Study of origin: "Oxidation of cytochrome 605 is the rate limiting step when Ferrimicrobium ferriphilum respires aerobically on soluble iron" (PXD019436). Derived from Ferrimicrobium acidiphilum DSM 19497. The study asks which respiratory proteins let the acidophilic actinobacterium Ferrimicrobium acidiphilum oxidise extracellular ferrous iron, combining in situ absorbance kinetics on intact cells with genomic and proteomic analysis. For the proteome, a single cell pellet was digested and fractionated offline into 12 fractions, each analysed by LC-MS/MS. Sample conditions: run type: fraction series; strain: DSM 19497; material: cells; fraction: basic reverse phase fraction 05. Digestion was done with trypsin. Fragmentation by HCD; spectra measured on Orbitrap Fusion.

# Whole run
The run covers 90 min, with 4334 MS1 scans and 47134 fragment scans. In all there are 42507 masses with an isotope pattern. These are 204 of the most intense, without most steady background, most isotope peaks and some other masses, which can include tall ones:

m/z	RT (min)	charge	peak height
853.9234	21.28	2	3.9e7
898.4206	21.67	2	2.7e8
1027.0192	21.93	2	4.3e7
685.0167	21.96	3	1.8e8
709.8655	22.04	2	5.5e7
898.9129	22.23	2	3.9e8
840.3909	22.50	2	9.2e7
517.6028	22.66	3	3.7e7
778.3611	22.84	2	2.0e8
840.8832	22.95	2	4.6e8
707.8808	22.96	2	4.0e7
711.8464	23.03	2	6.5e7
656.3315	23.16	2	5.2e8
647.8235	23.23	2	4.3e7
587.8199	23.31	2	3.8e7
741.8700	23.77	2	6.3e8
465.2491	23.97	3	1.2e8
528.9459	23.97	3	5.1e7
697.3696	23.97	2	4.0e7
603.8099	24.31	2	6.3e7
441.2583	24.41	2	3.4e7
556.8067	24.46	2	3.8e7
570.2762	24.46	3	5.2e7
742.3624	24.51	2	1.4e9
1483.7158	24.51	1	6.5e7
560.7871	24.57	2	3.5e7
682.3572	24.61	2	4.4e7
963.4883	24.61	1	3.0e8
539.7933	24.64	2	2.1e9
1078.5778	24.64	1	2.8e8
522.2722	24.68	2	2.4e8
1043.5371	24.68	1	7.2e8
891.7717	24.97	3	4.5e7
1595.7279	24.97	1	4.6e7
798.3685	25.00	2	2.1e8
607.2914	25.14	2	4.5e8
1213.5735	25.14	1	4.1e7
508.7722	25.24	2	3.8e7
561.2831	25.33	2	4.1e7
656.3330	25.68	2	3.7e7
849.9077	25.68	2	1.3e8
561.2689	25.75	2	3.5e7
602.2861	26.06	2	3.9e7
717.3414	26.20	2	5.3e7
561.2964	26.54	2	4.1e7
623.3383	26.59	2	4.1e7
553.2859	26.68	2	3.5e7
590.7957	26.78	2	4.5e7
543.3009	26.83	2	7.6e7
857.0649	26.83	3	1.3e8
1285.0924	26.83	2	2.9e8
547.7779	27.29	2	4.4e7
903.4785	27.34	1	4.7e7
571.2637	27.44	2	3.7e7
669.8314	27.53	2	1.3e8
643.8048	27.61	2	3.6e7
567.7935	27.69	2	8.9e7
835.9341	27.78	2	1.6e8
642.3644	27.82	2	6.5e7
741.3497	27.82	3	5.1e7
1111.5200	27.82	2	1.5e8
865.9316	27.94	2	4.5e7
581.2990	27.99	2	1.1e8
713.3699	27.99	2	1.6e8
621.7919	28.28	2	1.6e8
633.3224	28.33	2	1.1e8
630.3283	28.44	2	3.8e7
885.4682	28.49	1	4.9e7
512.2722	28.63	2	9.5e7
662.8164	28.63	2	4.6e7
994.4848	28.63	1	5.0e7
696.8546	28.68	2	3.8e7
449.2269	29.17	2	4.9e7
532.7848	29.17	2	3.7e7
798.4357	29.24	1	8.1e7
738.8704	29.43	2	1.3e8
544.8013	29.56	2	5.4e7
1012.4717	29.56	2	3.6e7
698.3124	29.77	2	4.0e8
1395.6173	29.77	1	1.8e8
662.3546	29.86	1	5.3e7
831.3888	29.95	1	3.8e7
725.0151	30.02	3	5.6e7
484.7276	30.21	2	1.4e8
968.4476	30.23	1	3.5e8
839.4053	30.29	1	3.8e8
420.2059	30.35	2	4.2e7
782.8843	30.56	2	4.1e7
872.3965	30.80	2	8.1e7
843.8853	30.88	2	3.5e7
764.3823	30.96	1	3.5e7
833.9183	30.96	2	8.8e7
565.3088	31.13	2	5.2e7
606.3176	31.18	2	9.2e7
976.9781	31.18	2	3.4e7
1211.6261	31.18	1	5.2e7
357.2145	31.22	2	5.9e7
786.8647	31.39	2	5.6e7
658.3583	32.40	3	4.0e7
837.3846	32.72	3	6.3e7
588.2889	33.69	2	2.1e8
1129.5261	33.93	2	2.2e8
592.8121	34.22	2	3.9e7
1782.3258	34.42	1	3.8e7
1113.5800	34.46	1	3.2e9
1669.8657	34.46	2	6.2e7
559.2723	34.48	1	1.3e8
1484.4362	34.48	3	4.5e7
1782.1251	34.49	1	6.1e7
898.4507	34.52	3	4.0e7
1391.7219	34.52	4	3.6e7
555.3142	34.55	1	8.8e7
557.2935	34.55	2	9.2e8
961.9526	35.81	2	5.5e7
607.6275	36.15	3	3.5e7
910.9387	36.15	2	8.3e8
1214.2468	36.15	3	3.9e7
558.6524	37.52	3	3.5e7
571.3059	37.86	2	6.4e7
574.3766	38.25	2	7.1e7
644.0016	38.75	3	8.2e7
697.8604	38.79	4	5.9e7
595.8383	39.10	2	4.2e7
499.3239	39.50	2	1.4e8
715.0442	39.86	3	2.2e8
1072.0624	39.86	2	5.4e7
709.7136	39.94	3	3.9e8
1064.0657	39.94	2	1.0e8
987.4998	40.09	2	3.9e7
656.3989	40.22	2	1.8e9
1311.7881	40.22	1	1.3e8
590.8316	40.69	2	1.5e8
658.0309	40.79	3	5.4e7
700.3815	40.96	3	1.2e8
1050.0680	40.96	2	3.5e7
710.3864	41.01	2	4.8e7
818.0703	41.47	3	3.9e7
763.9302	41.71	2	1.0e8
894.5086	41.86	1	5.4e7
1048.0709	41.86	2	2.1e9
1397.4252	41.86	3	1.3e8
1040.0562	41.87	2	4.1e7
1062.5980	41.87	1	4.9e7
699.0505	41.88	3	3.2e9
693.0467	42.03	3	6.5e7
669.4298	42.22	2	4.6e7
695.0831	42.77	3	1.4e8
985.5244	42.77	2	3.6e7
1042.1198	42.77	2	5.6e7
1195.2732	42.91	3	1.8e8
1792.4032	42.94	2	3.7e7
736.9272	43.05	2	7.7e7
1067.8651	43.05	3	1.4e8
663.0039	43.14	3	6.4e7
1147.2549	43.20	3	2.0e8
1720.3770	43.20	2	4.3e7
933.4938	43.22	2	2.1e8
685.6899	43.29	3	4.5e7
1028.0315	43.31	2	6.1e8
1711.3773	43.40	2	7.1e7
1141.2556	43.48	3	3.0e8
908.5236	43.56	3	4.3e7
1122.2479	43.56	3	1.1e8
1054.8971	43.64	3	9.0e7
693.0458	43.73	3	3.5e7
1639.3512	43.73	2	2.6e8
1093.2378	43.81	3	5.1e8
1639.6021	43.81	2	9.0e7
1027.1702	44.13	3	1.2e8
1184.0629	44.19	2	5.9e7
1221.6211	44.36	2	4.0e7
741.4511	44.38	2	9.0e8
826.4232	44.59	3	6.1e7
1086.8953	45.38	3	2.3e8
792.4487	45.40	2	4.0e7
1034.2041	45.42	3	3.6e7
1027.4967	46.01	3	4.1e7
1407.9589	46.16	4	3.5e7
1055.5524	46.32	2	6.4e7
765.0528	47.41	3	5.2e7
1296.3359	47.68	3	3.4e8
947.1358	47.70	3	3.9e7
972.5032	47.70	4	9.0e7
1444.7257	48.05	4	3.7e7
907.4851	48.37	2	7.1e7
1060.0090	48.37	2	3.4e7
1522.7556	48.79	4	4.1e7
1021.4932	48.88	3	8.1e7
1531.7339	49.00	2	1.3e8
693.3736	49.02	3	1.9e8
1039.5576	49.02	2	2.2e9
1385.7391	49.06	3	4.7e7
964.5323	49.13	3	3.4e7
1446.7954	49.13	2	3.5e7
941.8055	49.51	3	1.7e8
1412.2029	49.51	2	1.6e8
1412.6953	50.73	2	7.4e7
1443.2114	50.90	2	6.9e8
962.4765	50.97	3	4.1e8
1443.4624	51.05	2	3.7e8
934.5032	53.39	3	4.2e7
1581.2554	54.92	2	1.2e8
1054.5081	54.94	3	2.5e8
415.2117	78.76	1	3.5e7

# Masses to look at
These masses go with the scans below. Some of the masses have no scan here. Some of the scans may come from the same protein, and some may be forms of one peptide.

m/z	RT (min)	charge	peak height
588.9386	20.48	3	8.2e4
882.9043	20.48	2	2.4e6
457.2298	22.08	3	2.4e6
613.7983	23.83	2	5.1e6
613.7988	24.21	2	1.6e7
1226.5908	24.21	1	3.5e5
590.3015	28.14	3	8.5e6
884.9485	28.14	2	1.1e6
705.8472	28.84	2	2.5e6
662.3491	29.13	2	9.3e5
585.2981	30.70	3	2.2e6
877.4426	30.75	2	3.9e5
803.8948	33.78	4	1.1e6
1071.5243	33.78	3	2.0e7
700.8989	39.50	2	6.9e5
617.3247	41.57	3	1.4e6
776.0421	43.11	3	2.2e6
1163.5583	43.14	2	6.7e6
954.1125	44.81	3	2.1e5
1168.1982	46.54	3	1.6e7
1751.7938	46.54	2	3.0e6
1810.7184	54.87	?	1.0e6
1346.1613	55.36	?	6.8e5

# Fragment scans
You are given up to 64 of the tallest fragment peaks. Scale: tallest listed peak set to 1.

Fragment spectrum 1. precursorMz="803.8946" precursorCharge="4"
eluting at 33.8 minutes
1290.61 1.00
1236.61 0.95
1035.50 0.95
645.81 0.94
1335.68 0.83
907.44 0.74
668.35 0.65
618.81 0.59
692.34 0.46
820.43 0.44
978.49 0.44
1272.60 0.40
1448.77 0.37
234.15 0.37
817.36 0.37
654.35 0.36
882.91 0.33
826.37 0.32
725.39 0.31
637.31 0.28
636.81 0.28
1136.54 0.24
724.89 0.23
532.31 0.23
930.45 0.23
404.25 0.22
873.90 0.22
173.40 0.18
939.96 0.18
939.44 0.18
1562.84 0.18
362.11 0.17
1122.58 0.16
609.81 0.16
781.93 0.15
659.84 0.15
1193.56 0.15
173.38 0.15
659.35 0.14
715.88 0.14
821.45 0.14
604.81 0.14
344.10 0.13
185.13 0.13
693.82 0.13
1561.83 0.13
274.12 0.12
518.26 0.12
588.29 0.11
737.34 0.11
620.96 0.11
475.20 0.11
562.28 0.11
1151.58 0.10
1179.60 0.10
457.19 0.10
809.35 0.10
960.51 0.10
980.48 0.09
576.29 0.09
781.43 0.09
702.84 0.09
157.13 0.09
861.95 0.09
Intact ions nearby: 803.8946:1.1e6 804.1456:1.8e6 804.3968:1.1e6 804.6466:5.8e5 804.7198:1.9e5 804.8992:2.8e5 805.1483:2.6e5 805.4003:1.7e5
Hits:
1. ALLAAHGWSAGSGGVLIC(+57.02)SNPGTGASQC(+57.02)GAGISK | 0.99
From: Bacterial extracellular solute-binding protein (FEAC_02050, A0A0D8FX36)
Assignments:
234.15: y2 +SK
404.25: y4 +GI
532.31: y6 +GA
692.34: y7 +C(+57.02)
907.44: y9 +SQ
1035.50: y11 +GA
1136.54: y12 +T
1193.56: y13 +G
1290.61: y14 +P
645.81: y14^2+
826.37: y17^2+ +C(+57.02)SN
882.91: y18^2+ +I
939.44: y19^2+ +L
185.13: b2 +AL
1122.58: b12
1179.60: b13 +G
1236.61: b14 +G
618.81: b14^2+
1335.68: b15 +V
668.35: b15^2+
1448.77: b16 +L
724.89: b16^2+
781.43: b17^2+ +I
1272.60: y14-H2O
636.81: y14-H2O^2+
693.82: y15-H2O^2+
737.34: y16-H2O^2+
817.36: y17-H2O^2+
873.90: y18-H2O^2+
930.45: y19-H2O^2+
980.48: y20-NH3^2+
960.51: b10-H2O
609.81: b14-H2O^2+
659.35: b15-H2O^2+
715.88: b16-H2O^2+
157.13: a2
274.12: internal-IC(+57.02)
344.10: internal-C(+57.02)SN-H2O
362.11: internal-C(+57.02)SN
475.20: internal-IC(+57.02)SN
637.31: y14-H2O^2+ M+1
659.84: b15-H2O^2+ M+1
725.39: b16^2+ M+1
781.93: b17^2+ M+1

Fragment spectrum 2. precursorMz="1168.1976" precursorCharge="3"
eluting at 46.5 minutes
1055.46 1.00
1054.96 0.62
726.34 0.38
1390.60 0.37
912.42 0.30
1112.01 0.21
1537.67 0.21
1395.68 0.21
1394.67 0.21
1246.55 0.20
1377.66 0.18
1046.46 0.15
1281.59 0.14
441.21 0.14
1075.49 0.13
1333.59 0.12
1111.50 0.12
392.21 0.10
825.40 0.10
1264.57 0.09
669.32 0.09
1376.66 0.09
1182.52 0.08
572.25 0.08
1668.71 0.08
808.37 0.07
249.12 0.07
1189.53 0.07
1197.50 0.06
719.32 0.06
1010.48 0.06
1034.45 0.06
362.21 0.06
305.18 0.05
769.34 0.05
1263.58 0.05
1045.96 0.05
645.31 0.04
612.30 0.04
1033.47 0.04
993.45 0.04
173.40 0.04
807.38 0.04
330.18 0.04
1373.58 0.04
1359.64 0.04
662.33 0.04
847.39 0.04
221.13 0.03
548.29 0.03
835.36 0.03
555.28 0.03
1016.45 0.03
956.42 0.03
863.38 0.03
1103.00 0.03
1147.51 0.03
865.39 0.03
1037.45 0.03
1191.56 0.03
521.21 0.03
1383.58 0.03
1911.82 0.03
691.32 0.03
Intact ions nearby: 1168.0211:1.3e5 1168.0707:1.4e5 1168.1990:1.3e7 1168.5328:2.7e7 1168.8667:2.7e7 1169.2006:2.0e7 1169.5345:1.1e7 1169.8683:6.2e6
Hits:
1. TFLWNYGQGDVLPTGGQMFGSGNYWGGGYSSAK | 0.99
From: Bacterial extracellular solute-binding protein (FEAC_02050, A0A0D8FX36)
Assignments:
305.18: y3 +SAK
392.21: y4 +S
555.28: y5 +Y
612.30: y6 +G
669.32: y7 +G
726.34: y8 +G
912.42: y9 +W
1075.49: y10 +Y
1189.53: y11 +N
1246.55: y12 +G
1333.59: y13 +S
1390.60: y14 +G
1537.67: y15 +F
769.34: y15^2+
1668.71: y16 +M
1054.96: y21^2+
1111.50: y22^2+ +L
249.12: b2 +TF
362.21: b3 +L
548.29: b4 +W
662.33: b5 +N
825.40: b6 +Y
1010.48: b8 +GQ
1182.52: b10 +GD
1281.59: b11 +V
1394.67: b12 +L
1373.58: y14-NH3
1045.96: y21-H2O^2+
1046.46: y21-NH3^2+
1103.00: y22-NH3^2+
645.31: b5-NH3
807.38: b6-H2O
808.37: b6-NH3
865.39: b7-NH3
993.45: b8-NH3
1263.58: b11-H2O
1264.57: b11-NH3
1376.66: b12-H2O
1377.66: b12-NH3
221.13: a2
441.21: internal-PTGGQ
572.25: internal-PTGGQM
1055.46: y21^2+ M+1
1112.01: y22^2+ M+1
1395.68: b12 M+1

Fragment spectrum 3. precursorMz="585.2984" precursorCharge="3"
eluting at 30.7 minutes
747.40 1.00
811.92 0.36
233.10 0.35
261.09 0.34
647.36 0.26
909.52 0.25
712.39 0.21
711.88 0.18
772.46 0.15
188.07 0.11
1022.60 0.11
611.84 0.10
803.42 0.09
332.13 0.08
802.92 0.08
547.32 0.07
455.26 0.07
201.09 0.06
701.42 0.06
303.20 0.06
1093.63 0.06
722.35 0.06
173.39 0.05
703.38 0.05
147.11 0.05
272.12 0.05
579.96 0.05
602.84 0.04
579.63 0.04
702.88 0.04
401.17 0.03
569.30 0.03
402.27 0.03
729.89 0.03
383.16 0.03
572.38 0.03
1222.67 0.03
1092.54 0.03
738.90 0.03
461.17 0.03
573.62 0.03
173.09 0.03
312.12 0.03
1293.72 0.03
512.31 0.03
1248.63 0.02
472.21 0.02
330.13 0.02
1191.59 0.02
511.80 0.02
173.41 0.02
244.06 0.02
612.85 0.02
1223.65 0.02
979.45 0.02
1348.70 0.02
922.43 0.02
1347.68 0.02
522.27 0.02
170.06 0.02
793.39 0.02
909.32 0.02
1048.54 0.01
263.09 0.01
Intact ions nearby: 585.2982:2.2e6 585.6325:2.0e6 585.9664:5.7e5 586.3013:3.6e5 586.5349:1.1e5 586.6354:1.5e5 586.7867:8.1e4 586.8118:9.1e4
Hits:
1. MQ(+0.98)AEAEALHAEGIVGVK | 0.99
From: Heavy metal-binding domain-containing protein (FEAC_28580, A0A0D8FQK1)
Assignments:
147.11: y1 +K
303.20: y3 +GV
402.27: y4 +V
572.38: y6 +GI
701.42: y7 +E
772.46: y8 +A
909.52: y9 +H
455.26: y9^2+
1022.60: y10 +L
511.80: y10^2+
1093.63: y11 +A
547.32: y11^2+
1222.67: y12 +E
611.84: y12^2+
1293.72: y13 +A
647.36: y13^2+
711.88: y14^2+ +E
747.40: y15^2+ +A
811.92: y16^2+ +Q(+0.98)
261.09: b2 +MQ(+0.98)
332.13: b3 +A
461.17: b4 +E
602.84: y12-H2O^2+
702.88: y14-H2O^2+
738.90: y15-NH3^2+
802.92: y16-H2O^2+
244.06: b2-NH3
233.10: a2
579.63: precursor-NH3^3+
173.09: internal-Q(+0.98)A-CO
201.09: internal-Q(+0.98)A
272.12: internal-AEA
312.12: internal-Q(+0.98)AE-H2O
330.13: internal-Q(+0.98)AE
401.17: internal-Q(+0.98)AEA
512.31: y10^2+ M+1
579.96: precursor-NH3^3+ M+1
703.38: y14-H2O^2+ M+1
712.39: y14^2+ M+1
803.42: y16-H2O^2+ M+1

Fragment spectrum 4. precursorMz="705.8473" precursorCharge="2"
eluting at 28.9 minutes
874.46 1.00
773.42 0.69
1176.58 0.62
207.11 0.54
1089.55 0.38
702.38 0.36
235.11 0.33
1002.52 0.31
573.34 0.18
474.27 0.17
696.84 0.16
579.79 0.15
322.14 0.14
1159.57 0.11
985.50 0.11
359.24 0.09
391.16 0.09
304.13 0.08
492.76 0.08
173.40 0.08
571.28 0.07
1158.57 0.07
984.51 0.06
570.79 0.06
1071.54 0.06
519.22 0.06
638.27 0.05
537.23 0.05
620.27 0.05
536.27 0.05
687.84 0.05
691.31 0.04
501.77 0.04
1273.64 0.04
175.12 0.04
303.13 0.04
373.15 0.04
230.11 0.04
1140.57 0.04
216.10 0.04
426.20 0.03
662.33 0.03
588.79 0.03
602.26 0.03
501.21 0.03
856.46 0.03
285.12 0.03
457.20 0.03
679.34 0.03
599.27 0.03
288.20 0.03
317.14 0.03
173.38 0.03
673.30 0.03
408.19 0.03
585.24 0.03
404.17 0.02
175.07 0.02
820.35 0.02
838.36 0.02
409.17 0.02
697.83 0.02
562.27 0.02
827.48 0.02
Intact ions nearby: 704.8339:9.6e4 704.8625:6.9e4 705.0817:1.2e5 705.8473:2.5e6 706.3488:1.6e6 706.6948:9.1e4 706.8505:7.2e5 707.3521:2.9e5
Hits:
1. SFSSQTAEVDALR | 0.99
From: Bacterial extracellular solute-binding protein (FEAC_02050, A0A0D8FX36)
Assignments:
175.12: y1 +R
288.20: y2 +L
359.24: y3 +A
474.27: y4 +D
573.34: y5 +V
702.38: y6 +E
773.42: y7 +A
874.46: y8 +T
1002.52: y9 +Q
501.77: y9^2+
1089.55: y10 +S
1176.58: y11 +S
588.79: y11^2+
662.33: y12^2+ +F
235.11: b2 +SF
322.14: b3 +S
409.17: b4 +S
537.23: b5 +Q
638.27: b6 +T
838.36: b8 +AE
856.46: y8-H2O
984.51: y9-H2O
985.50: y9-NH3
492.76: y9-H2O^2+
1071.54: y10-H2O
536.27: y10-H2O^2+
1158.57: y11-H2O
579.79: y11-H2O^2+
304.13: b3-H2O
391.16: b4-H2O
519.22: b5-H2O
620.27: b6-H2O
691.31: b7-H2O
820.35: b8-H2O
207.11: a2
696.84: precursor-H2O^2+
175.07: internal-SS
216.10: internal-SQ
230.11: internal-QT
285.12: internal-SSQ-H2O
303.13: internal-SSQ
317.14: internal-SQT

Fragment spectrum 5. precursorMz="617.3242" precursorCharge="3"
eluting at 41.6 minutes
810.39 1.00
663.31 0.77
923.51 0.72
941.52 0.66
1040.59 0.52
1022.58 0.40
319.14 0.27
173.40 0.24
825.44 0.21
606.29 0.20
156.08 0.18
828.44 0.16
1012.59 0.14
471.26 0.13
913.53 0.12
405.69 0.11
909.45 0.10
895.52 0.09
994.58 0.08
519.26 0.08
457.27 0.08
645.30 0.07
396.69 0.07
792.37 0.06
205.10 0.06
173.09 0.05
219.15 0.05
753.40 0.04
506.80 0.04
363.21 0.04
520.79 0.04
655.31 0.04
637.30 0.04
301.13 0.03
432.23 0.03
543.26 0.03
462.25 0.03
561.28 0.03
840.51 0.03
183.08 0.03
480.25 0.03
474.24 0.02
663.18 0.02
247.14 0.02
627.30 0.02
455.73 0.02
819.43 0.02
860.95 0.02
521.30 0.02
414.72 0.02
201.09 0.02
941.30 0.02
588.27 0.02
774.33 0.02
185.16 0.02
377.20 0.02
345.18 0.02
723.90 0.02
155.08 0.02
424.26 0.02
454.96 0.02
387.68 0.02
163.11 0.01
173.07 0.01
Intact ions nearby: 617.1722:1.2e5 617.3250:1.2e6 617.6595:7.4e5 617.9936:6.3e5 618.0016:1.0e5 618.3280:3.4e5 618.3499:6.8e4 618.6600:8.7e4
Hits:
1. EAGFRPLGLVFGSSIYH | 0.99
From: Heavy metal-binding domain-containing protein (FEAC_28580, A0A0D8FQK1)
Assignments:
156.08: y1 +H
319.14: y2 +Y
432.23: y3 +I
519.26: y4 +S
606.29: y5 +S
663.31: y6 +G
405.69: y7^2+ +F
909.45: y8 +V
825.44: y15^2+
201.09: b2 +EA
561.28: b5 +GFR
828.44: b8 +PLG
414.72: b8^2+
941.52: b9 +L
471.26: b9^2+
1040.59: b10 +V
520.79: b10^2+
301.13: y2-H2O
588.27: y5-H2O
645.30: y6-H2O
792.37: y7-H2O
396.69: y7-H2O^2+
183.08: b2-H2O
753.40: b7-H2O
377.20: b7-H2O^2+
923.51: b9-H2O
462.25: b9-H2O^2+
1022.58: b10-H2O
173.09: a2
913.53: a9
1012.59: a10
205.10: internal-GF
219.15: internal-VF-CO
247.14: internal-VF
345.18: internal-GSSI

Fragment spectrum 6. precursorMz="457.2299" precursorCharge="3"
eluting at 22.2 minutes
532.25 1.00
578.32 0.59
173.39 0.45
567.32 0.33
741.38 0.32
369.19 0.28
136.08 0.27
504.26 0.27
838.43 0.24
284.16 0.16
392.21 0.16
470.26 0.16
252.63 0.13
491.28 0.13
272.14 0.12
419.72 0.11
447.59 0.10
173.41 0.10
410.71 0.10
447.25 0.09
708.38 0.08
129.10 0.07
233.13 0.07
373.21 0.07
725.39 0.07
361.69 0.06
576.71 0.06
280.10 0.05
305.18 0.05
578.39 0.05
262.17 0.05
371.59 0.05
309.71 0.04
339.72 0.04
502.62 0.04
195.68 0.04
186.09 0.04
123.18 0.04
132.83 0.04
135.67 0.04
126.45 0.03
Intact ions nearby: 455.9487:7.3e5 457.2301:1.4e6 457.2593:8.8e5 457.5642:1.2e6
Hits:
1. RDPYPYSVSSAK | 0.99
From: Bacterial extracellular solute-binding protein (FEAC_02050, A0A0D8FX36)
Assignments:
305.18: y3 +SAK
392.21: y4 +S
491.28: y5 +V
578.32: y6 +S
741.38: y7 +Y
838.43: y8 +P
419.72: y8^2+
272.14: b2 +RD
369.19: b3 +P
532.25: b4 +Y
129.10: y1-H2O
410.71: y8-H2O^2+
504.26: a4
136.08: Imm-Y

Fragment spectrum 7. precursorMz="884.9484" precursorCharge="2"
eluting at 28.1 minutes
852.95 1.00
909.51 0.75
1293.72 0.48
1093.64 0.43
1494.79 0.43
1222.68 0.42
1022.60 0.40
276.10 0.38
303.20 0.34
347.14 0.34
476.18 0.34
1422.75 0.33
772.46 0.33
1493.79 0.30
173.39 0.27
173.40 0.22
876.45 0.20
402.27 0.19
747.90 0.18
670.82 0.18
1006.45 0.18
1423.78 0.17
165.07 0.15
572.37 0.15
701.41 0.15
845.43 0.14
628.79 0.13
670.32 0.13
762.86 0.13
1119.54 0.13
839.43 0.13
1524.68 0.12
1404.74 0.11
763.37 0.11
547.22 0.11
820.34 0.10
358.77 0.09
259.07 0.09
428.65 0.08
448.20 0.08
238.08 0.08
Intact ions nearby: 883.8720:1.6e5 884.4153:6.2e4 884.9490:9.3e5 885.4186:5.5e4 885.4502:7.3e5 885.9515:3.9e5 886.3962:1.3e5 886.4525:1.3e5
Against scan 3, the neutral mass is about 15.01 Da heavier. Recurring here: that scan's y6, y7, y8, y9, y10, y11, y12 and y13. Shifted by that mass: scan 3's b2 to 276.10, b3 to 347.14, b4 to 476.18.
Hits:
1. M(+15.99)QAEAEALHAEGIVGVK | 0.99
From: Heavy metal-binding domain-containing protein (FEAC_28580, A0A0D8FQK1)
Assignments:
303.20: y3 +GVK
402.27: y4 +V
572.37: y6 +GI
701.41: y7 +E
772.46: y8 +A
909.51: y9 +H
1022.60: y10 +L
1093.64: y11 +A
1222.68: y12 +E
1293.72: y13 +A
1422.75: y14 +E
1493.79: y15 +A
276.10: b2 +M(+15.99)Q
347.14: b3 +A
476.18: b4 +E
547.22: b5 +A
1404.74: y14-H2O
259.07: b2-NH3
852.95: precursor-CH4SO^2+
876.45: precursor-NH3^2+
1494.79: y15 M+1

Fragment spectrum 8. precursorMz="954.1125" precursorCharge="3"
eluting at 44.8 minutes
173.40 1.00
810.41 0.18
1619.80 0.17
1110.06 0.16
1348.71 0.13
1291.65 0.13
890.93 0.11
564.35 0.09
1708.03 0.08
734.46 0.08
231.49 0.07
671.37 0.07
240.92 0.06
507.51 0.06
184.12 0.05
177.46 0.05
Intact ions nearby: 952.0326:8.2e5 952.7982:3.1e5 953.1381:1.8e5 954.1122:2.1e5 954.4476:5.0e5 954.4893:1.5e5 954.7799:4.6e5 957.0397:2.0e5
Hits:
1. SQSTMFSVGGVC(+57.02)PSSGPC(+57.02)NWGIILYR | 0.60
2. other | 0.40
From: Bacterial extracellular solute-binding protein (FEAC_02050, A0A0D8FX36), if the peptide is right
Assignments:
564.35: y4
734.46: y6 +GI
1291.65: y10
1348.71: y11 +G
1619.80: y14 +PSS
810.41: y14^2+

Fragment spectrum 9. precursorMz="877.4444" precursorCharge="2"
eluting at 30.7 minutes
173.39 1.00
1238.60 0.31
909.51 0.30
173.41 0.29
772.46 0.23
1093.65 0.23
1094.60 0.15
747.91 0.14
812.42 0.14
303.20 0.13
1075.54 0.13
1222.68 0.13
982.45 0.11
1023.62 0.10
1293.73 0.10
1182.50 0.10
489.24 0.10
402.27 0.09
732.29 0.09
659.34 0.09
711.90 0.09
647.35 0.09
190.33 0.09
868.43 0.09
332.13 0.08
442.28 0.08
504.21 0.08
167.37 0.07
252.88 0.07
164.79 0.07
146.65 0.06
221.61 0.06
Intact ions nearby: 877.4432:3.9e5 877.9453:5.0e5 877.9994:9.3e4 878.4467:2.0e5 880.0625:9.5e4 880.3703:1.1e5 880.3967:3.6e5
Same neutral mass as scan 3, at another charge and at about the same time. The peaks in common include that scan's y4, y8, y9, y11, y12, y13, y13^2+ and y14^2+.
Hits:
1. MQ(+0.98)AEAEALHAEGIVGVK | 0.95
From: Heavy metal-binding domain-containing protein (FEAC_28580, A0A0D8FQK1)
Assignments:
303.20: y3 +GVK
402.27: y4 +V
772.46: y8
909.51: y9 +H
1093.65: y11 +AL
1222.68: y12 +E
1293.73: y13 +A
647.35: y13^2+
711.90: y14^2+ +E
332.13: b3 +MQ(+0.98)A
732.29: b7
982.45: b9 +LH
1182.50: b11 +AE
868.43: precursor-H2O^2+

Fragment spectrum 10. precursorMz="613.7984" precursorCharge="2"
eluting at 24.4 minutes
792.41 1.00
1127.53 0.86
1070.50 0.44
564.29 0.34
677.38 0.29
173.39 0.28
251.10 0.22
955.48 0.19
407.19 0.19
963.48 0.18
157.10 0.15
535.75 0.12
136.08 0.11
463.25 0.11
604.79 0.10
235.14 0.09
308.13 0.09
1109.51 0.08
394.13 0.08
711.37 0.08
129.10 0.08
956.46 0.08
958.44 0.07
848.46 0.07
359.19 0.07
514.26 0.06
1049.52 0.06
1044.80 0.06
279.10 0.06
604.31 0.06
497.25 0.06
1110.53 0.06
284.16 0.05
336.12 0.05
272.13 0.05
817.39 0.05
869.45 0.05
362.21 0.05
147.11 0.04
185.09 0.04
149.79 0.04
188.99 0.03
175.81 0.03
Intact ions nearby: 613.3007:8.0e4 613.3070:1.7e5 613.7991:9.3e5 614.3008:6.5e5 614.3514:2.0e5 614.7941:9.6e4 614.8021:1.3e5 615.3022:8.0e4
Hits:
1. VGN(+0.98)YDLTTSGAK | 0.99
From: Bacterial extracellular solute-binding protein (FEAC_02050, A0A0D8FX36)
Assignments:
147.11: y1 +K
362.21: y4 +SGA
463.25: y5 +T
564.29: y6 +T
677.38: y7 +L
792.41: y8 +D
955.48: y9 +Y
1070.50: y10 +N(+0.98)
535.75: y10^2+
1127.53: y11 +G
157.10: b2 +VG
272.13: b3 +N(+0.98)
1109.51: y11-H2O
129.10: a2
604.79: precursor-H2O^2+
251.10: internal-N(+0.98)Y-CO
279.10: internal-N(+0.98)Y
336.12: internal-GN(+0.98)Y
394.13: internal-N(+0.98)YD
136.08: Imm-Y

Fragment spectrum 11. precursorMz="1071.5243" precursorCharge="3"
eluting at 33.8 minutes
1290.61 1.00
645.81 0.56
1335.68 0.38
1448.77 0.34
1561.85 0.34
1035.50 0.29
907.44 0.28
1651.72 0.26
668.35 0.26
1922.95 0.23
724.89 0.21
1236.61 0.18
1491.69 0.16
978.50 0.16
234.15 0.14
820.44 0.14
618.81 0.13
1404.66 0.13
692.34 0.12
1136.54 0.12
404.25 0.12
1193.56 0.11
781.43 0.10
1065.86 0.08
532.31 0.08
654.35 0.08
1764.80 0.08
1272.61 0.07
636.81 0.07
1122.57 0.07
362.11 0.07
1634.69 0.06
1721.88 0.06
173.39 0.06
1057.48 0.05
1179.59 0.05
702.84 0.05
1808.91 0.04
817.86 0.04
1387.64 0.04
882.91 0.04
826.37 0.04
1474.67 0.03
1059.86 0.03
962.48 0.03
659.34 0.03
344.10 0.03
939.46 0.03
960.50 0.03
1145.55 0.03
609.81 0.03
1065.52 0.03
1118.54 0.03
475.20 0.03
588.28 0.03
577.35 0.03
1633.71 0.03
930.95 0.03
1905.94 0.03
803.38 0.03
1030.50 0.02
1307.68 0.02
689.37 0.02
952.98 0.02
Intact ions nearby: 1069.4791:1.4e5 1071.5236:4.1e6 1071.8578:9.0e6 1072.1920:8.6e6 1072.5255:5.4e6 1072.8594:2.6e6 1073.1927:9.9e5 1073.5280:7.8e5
The same neutral mass as scan 1, in a different charge state and at about the same time. The peaks in common include that scan's y11, y12, y13, y14, y14^2+, y17^2+, y18^2+ and y19^2+.
Hits:
1. ALLAAHGWSAGSGGVLIC(+57.02)SNPGTGASQC(+57.02)GAGISK | 0.99
From: Bacterial extracellular solute-binding protein (FEAC_02050, A0A0D8FX36)
Assignments:
234.15: y2 +SK
404.25: y4 +GI
532.31: y6 +GA
692.34: y7 +C(+57.02)
907.44: y9 +SQ
1035.50: y11 +GA
1136.54: y12 +T
1193.56: y13 +G
1290.61: y14 +P
645.81: y14^2+
1404.66: y15 +N
702.84: y15^2+
1491.69: y16 +S
1651.72: y17 +C(+57.02)
826.37: y17^2+
1764.80: y18 +I
882.91: y18^2+
939.46: y19^2+ +L
577.35: b6
1122.57: b12
1179.59: b13 +G
1236.61: b14 +G
618.81: b14^2+
1335.68: b15 +V
668.35: b15^2+
1448.77: b16 +L
724.89: b16^2+
1561.85: b17 +I
781.43: b17^2+
1721.88: b18 +C(+57.02)
1808.91: b19 +S
1922.95: b20 +N
803.38: y8-NH3
1118.54: y12-H2O
588.28: y13-H2O^2+
1272.61: y14-H2O
636.81: y14-H2O^2+
1387.64: y15-NH3
1474.67: y16-NH3
1633.71: y17-H2O
1634.69: y17-NH3
817.86: y17-NH3^2+
960.50: b10-H2O
609.81: b14-H2O^2+
659.34: b15-H2O^2+
1905.94: b20-NH3
952.98: b20-H2O^2+
1030.50: b22-NH3^2+
1065.52: precursor-H2O^3+
1065.86: precursor-NH3^3+
344.10: internal-C(+57.02)SN-H2O
362.11: internal-C(+57.02)SN
475.20: internal-IC(+57.02)SN

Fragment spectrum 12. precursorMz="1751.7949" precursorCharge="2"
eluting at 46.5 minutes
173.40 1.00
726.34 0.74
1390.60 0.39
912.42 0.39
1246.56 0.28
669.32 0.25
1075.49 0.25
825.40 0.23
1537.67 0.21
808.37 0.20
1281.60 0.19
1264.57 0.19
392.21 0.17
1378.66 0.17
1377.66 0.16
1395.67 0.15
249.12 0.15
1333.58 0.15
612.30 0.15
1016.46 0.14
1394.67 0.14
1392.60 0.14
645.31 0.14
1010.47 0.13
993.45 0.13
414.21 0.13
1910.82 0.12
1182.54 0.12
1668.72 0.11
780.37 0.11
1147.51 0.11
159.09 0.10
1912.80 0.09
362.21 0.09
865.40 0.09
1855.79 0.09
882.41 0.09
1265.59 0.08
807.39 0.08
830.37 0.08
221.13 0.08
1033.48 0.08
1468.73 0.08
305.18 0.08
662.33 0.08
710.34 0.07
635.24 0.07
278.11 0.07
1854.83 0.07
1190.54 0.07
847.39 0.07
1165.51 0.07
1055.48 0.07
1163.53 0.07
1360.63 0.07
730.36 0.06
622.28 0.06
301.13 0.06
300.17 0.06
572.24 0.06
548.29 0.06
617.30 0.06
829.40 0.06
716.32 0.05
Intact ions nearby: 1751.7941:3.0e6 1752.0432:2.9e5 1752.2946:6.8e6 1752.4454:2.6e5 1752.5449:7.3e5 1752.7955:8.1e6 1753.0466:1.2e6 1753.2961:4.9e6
Same neutral mass as scan 2, at another charge and at about the same time. The peaks in common include that scan's y8, y9, y10, y12, y13, y14, y15 and y16.
Hits:
1. TFLWNYGQGDVLPTGGQMFGSGNYWGGGYSSAK | 0.99
From: Bacterial extracellular solute-binding protein (FEAC_02050, A0A0D8FX36)
Assignments:
305.18: y3 +SAK
392.21: y4 +S
612.30: y6 +GY
669.32: y7 +G
726.34: y8 +G
912.42: y9 +W
1075.49: y10 +Y
1246.56: y12 +GN
1333.58: y13 +S
1390.60: y14 +G
1537.67: y15 +F
1668.72: y16 +M
1910.82: y19 +GGQ
249.12: b2 +TF
362.21: b3 +L
548.29: b4 +W
662.33: b5 +N
825.40: b6 +Y
882.41: b7 +G
1010.47: b8 +Q
1182.54: b10 +GD
1281.60: b11 +V
1394.67: b12 +L
645.31: b5-NH3
807.39: b6-H2O
808.37: b6-NH3
865.40: b7-NH3
993.45: b8-NH3
1165.51: b10-NH3
1264.57: b11-NH3
1377.66: b12-NH3
221.13: a2
278.11: internal-NY
300.17: internal-LW
301.13: internal-WN
414.21: internal-LWN
159.09: Imm-W
1378.66: b12-NH3 M+1
1395.67: b12 M+1

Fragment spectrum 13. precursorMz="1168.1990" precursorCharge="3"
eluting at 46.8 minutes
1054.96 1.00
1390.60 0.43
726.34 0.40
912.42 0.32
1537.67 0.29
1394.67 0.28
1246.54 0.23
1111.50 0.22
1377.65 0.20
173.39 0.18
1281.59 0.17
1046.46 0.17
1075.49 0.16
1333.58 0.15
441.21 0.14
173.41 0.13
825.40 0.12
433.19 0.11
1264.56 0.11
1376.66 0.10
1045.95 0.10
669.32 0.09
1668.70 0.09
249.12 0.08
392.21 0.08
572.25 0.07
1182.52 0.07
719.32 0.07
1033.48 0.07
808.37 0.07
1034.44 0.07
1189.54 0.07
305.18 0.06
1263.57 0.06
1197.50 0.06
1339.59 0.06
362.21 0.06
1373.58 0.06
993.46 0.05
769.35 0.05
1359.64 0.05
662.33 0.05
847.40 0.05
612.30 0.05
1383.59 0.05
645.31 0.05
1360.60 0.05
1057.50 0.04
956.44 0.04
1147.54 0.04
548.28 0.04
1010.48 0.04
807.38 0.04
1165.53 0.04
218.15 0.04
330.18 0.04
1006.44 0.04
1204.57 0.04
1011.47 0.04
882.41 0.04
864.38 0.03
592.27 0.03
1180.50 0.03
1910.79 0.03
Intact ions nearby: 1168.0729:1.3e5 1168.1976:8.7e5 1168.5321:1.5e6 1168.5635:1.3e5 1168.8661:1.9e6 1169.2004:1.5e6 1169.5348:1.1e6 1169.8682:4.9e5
The same neutral mass as scan 12, in a different charge state and at about the same time. Shared peaks include that scan's y9, y10, y12, y13, y14, y15, y16 and y19.
Hits:
1. TFLWNYGQGDVLPTGGQMFGSGNYWGGGYSSAK | 0.99
From: Bacterial extracellular solute-binding protein (FEAC_02050, A0A0D8FX36)
Assignments:
218.15: y2 +AK
305.18: y3 +S
392.21: y4 +S
612.30: y6 +GY
669.32: y7 +G
726.34: y8 +G
912.42: y9 +W
1075.49: y10 +Y
1189.54: y11 +N
1246.54: y12 +G
1333.58: y13 +S
1390.60: y14 +G
1537.67: y15 +F
769.35: y15^2+
1668.70: y16 +M
1910.79: y19 +GGQ
1006.44: y20^2+ +T
1054.96: y21^2+ +P
1111.50: y22^2+ +L
1339.59: y27^2+
249.12: b2 +TF
362.21: b3 +L
548.28: b4 +W
662.33: b5 +N
825.40: b6 +Y
882.41: b7 +G
1010.48: b8 +Q
1182.52: b10 +GD
1281.59: b11 +V
1394.67: b12 +L
1373.58: y14-NH3
1045.95: y21-H2O^2+
1046.46: y21-NH3^2+
645.31: b5-NH3
807.38: b6-H2O
808.37: b6-NH3
993.46: b8-NH3
1263.57: b11-H2O
1264.56: b11-NH3
1376.66: b12-H2O
1377.65: b12-NH3
441.21: internal-PTGGQ
572.25: internal-PTGGQM

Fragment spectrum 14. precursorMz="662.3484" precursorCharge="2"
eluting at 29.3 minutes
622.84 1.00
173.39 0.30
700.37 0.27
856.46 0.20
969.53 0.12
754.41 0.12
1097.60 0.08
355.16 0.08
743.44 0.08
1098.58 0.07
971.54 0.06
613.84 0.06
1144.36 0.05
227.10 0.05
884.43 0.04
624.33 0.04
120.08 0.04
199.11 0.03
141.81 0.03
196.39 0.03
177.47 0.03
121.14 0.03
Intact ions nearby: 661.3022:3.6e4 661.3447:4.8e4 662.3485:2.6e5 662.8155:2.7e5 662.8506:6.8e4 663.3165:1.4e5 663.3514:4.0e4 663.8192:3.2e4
Hits:
1. PEQLGVPEDAIR | 0.90
From: Heavy metal-binding domain-containing protein (FEAC_28580, A0A0D8FQK1)
Assignments:
700.37: y6
856.46: y8 +GV
969.53: y9 +L
1097.60: y10 +Q
227.10: b2 +PE
355.16: b3 +Q
624.33: b6 +LGV
199.11: a2

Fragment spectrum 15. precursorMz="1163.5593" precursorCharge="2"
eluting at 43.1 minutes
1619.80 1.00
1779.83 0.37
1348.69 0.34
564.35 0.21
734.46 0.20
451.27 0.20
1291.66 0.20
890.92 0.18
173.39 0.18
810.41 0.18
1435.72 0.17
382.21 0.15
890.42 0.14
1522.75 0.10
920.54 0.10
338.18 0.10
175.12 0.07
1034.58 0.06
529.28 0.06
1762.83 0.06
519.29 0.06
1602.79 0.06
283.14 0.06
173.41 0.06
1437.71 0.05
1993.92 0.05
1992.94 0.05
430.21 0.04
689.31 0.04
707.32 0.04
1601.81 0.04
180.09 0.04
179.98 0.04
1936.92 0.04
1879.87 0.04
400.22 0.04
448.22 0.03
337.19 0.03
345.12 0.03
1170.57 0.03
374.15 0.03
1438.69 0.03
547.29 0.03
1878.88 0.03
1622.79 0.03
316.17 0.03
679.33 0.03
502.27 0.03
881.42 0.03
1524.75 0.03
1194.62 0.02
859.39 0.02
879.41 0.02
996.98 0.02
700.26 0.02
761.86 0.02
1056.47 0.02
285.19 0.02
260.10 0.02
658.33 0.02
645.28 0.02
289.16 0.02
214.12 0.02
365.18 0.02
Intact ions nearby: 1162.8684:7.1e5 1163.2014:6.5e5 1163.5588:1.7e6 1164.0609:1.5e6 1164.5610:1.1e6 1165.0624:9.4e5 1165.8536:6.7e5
Hits:
1. FSVGGVC(+57.02)PSSGPC(+57.02)NWGIILYR | 0.99
From: Bacterial extracellular solute-binding protein (FEAC_02050, A0A0D8FX36)
Assignments:
175.12: y1 +R
338.18: y2 +Y
451.27: y3 +L
564.35: y4 +I
734.46: y6 +GI
920.54: y7 +W
1034.58: y8 +N
1194.62: y9 +C(+57.02)
1291.66: y10 +P
1348.69: y11 +G
1435.72: y12 +S
1522.75: y13 +S
1619.80: y14 +P
810.41: y14^2+
1779.83: y15 +C(+57.02)
890.42: y15^2+
1992.94: y18 +GGV
996.98: y18^2+
448.22: b5
547.29: b6 +V
707.32: b7 +C(+57.02)
1601.81: y14-H2O
1602.79: y14-NH3
881.42: y15-H2O^2+
316.17: b3-H2O
430.21: b5-H2O
529.28: b6-H2O
689.31: b7-H2O
519.29: a6
679.33: a7
214.12: internal-VGG
345.12: internal-C(+57.02)PS
374.15: internal-GGVC(+57.02)
890.92: y15^2+ M+1

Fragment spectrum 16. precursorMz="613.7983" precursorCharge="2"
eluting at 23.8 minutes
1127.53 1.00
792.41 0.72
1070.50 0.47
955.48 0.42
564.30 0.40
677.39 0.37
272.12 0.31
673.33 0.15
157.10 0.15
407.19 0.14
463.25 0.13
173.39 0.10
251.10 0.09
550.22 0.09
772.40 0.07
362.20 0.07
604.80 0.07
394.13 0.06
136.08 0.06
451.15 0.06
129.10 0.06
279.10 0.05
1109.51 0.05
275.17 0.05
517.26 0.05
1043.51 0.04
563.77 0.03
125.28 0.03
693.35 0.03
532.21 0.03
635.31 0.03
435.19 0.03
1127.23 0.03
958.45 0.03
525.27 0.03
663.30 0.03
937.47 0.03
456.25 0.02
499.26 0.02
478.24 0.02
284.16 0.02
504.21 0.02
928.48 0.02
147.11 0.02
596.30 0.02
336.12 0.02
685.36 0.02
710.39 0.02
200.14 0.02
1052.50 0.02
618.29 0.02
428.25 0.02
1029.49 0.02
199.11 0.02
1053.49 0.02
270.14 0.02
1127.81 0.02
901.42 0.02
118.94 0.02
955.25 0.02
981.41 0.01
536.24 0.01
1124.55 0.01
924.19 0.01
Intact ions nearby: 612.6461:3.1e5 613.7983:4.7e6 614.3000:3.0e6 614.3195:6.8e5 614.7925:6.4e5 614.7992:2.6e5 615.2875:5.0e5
The same precursor as scan 10. Shared peaks include scan 10's y4, y5, y6, y7, y8, y9, y10 and y11.
Hits:
1. VGN(+0.98)YDLTTSGAK | 0.99
From: Bacterial extracellular solute-binding protein (FEAC_02050, A0A0D8FX36)
Assignments:
147.11: y1 +K
275.17: y3 +GA
362.20: y4 +S
463.25: y5 +T
564.30: y6 +T
677.39: y7 +L
792.41: y8 +D
955.48: y9 +Y
478.24: y9^2+
1070.50: y10 +N(+0.98)
1127.53: y11 +G
157.10: b2 +VG
272.12: b3 +N(+0.98)
435.19: b4 +Y
550.22: b5 +D
663.30: b6 +L
200.14: y2-H2O
937.47: y9-H2O
1052.50: y10-H2O
1053.49: y10-NH3
1109.51: y11-H2O
532.21: b5-H2O
129.10: a2
407.19: a4
635.31: a6
604.80: precursor-H2O^2+
251.10: internal-N(+0.98)Y-CO
279.10: internal-N(+0.98)Y
336.12: internal-GN(+0.98)Y
394.13: internal-N(+0.98)YD
451.15: internal-GN(+0.98)YD
136.08: Imm-Y

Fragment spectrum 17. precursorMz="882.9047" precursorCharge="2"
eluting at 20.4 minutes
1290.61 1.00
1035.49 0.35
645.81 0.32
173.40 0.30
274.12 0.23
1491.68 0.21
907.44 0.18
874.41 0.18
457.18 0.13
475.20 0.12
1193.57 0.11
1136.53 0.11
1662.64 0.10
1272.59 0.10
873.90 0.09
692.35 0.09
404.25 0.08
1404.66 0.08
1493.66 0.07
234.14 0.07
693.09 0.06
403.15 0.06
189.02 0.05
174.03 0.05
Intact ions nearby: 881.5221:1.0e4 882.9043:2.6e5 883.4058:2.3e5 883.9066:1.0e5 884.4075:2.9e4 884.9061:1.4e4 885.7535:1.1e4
Compared with scan 1, the neutral mass is about 1447.75 Da lighter. Shared peaks include scan 1's y4, y7, y9, y11, y12, y13, y14 and y14^2+.
Hits:
1. IC(+57.02)SNPGTGASQC(+57.02)GAGISK | 0.99
From: Bacterial extracellular solute-binding protein (FEAC_02050, A0A0D8FX36)
Assignments:
234.14: y2 +SK
404.25: y4 +GI
692.35: y7 +C(+57.02)GA
907.44: y9 +SQ
1035.49: y11 +GA
1136.53: y12 +T
1193.57: y13 +G
1290.61: y14 +P
645.81: y14^2+
1404.66: y15 +N
1491.68: y16 +S
274.12: b2 +IC(+57.02)
475.20: b4 +SN
1272.59: y14-H2O
457.18: b4-H2O
873.90: precursor-H2O^2+
874.41: precursor-NH3^2+

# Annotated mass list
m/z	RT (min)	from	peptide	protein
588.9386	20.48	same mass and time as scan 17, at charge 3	IC(+57.02)SNPGTGASQC(+57.02)GAGISK	Bacterial extracellular solute-binding protein (A0A0D8FX36)
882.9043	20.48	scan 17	IC(+57.02)SNPGTGASQC(+57.02)GAGISK	Bacterial extracellular solute-binding protein (A0A0D8FX36)
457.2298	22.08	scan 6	RDPYPYSVSSAK	Bacterial extracellular solute-binding protein (A0A0D8FX36)
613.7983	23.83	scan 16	VGN(+0.98)YDLTTSGAK	Bacterial extracellular solute-binding protein (A0A0D8FX36)
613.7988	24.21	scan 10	VGN(+0.98)YDLTTSGAK	Bacterial extracellular solute-binding protein (A0A0D8FX36)
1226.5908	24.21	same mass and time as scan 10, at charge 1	VGN(+0.98)YDLTTSGAK	Bacterial extracellular solute-binding protein (A0A0D8FX36)
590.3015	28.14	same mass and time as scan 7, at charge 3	M(+15.99)QAEAEALHAEGIVGVK	Heavy metal-binding domain-containing protein (A0A0D8FQK1)
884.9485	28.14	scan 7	M(+15.99)QAEAEALHAEGIVGVK	Heavy metal-binding domain-containing protein (A0A0D8FQK1)
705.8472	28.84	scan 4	SFSSQTAEVDALR	Bacterial extracellular solute-binding protein (A0A0D8FX36)
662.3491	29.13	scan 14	PEQLGVPEDAIR	Heavy metal-binding domain-containing protein (A0A0D8FQK1)
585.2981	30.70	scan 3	MQ(+0.98)AEAEALHAEGIVGVK	Heavy metal-binding domain-containing protein (A0A0D8FQK1)
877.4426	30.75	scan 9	MQ(+0.98)AEAEALHAEGIVGVK	Heavy metal-binding domain-containing protein (A0A0D8FQK1)
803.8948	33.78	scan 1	ALLAAHGWSAGSGGVLIC(+57.02)SNPGTGASQC(+57.02)GAGISK	Bacterial extracellular solute-binding protein (A0A0D8FX36)
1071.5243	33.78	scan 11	ALLAAHGWSAGSGGVLIC(+57.02)SNPGTGASQC(+57.02)GAGISK	Bacterial extracellular solute-binding protein (A0A0D8FX36)
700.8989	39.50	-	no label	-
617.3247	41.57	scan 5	EAGFRPLGLVFGSSIYH	Heavy metal-binding domain-containing protein (A0A0D8FQK1)
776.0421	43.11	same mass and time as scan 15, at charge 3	FSVGGVC(+57.02)PSSGPC(+57.02)NWGIILYR	Bacterial extracellular solute-binding protein (A0A0D8FX36)
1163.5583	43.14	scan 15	FSVGGVC(+57.02)PSSGPC(+57.02)NWGIILYR	Bacterial extracellular solute-binding protein (A0A0D8FX36)
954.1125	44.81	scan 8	SQSTMFSVGGVC(+57.02)PSSGPC(+57.02)NWGIILYR (uncertain)	Bacterial extracellular solute-binding protein (A0A0D8FX36), if the peptide is right
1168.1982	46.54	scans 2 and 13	TFLWNYGQGDVLPTGGQMFGSGNYWGGGYSSAK	Bacterial extracellular solute-binding protein (A0A0D8FX36)
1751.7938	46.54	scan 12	TFLWNYGQGDVLPTGGQMFGSGNYWGGGYSSAK	Bacterial extracellular solute-binding protein (A0A0D8FX36)
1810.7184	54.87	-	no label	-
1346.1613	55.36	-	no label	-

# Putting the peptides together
- Scans 1, 2, 4, 6, 10, 11, 12, 13, 15, 16 and 17: 7 peptides of Bacterial extracellular solute-binding protein (FEAC_02050, A0A0D8FX36). These scans cover residues 208-219, 283-295, 395-440 and 486-539 of its 605 residues. Scan 8 may belong here too.
- Scans 3, 5, 7, 9 and 14: 3 peptides of Heavy metal-binding domain-containing protein (FEAC_28580, A0A0D8FQK1). These scans cover residues 8-19, 47-63 and 216-232 of its 275 residues.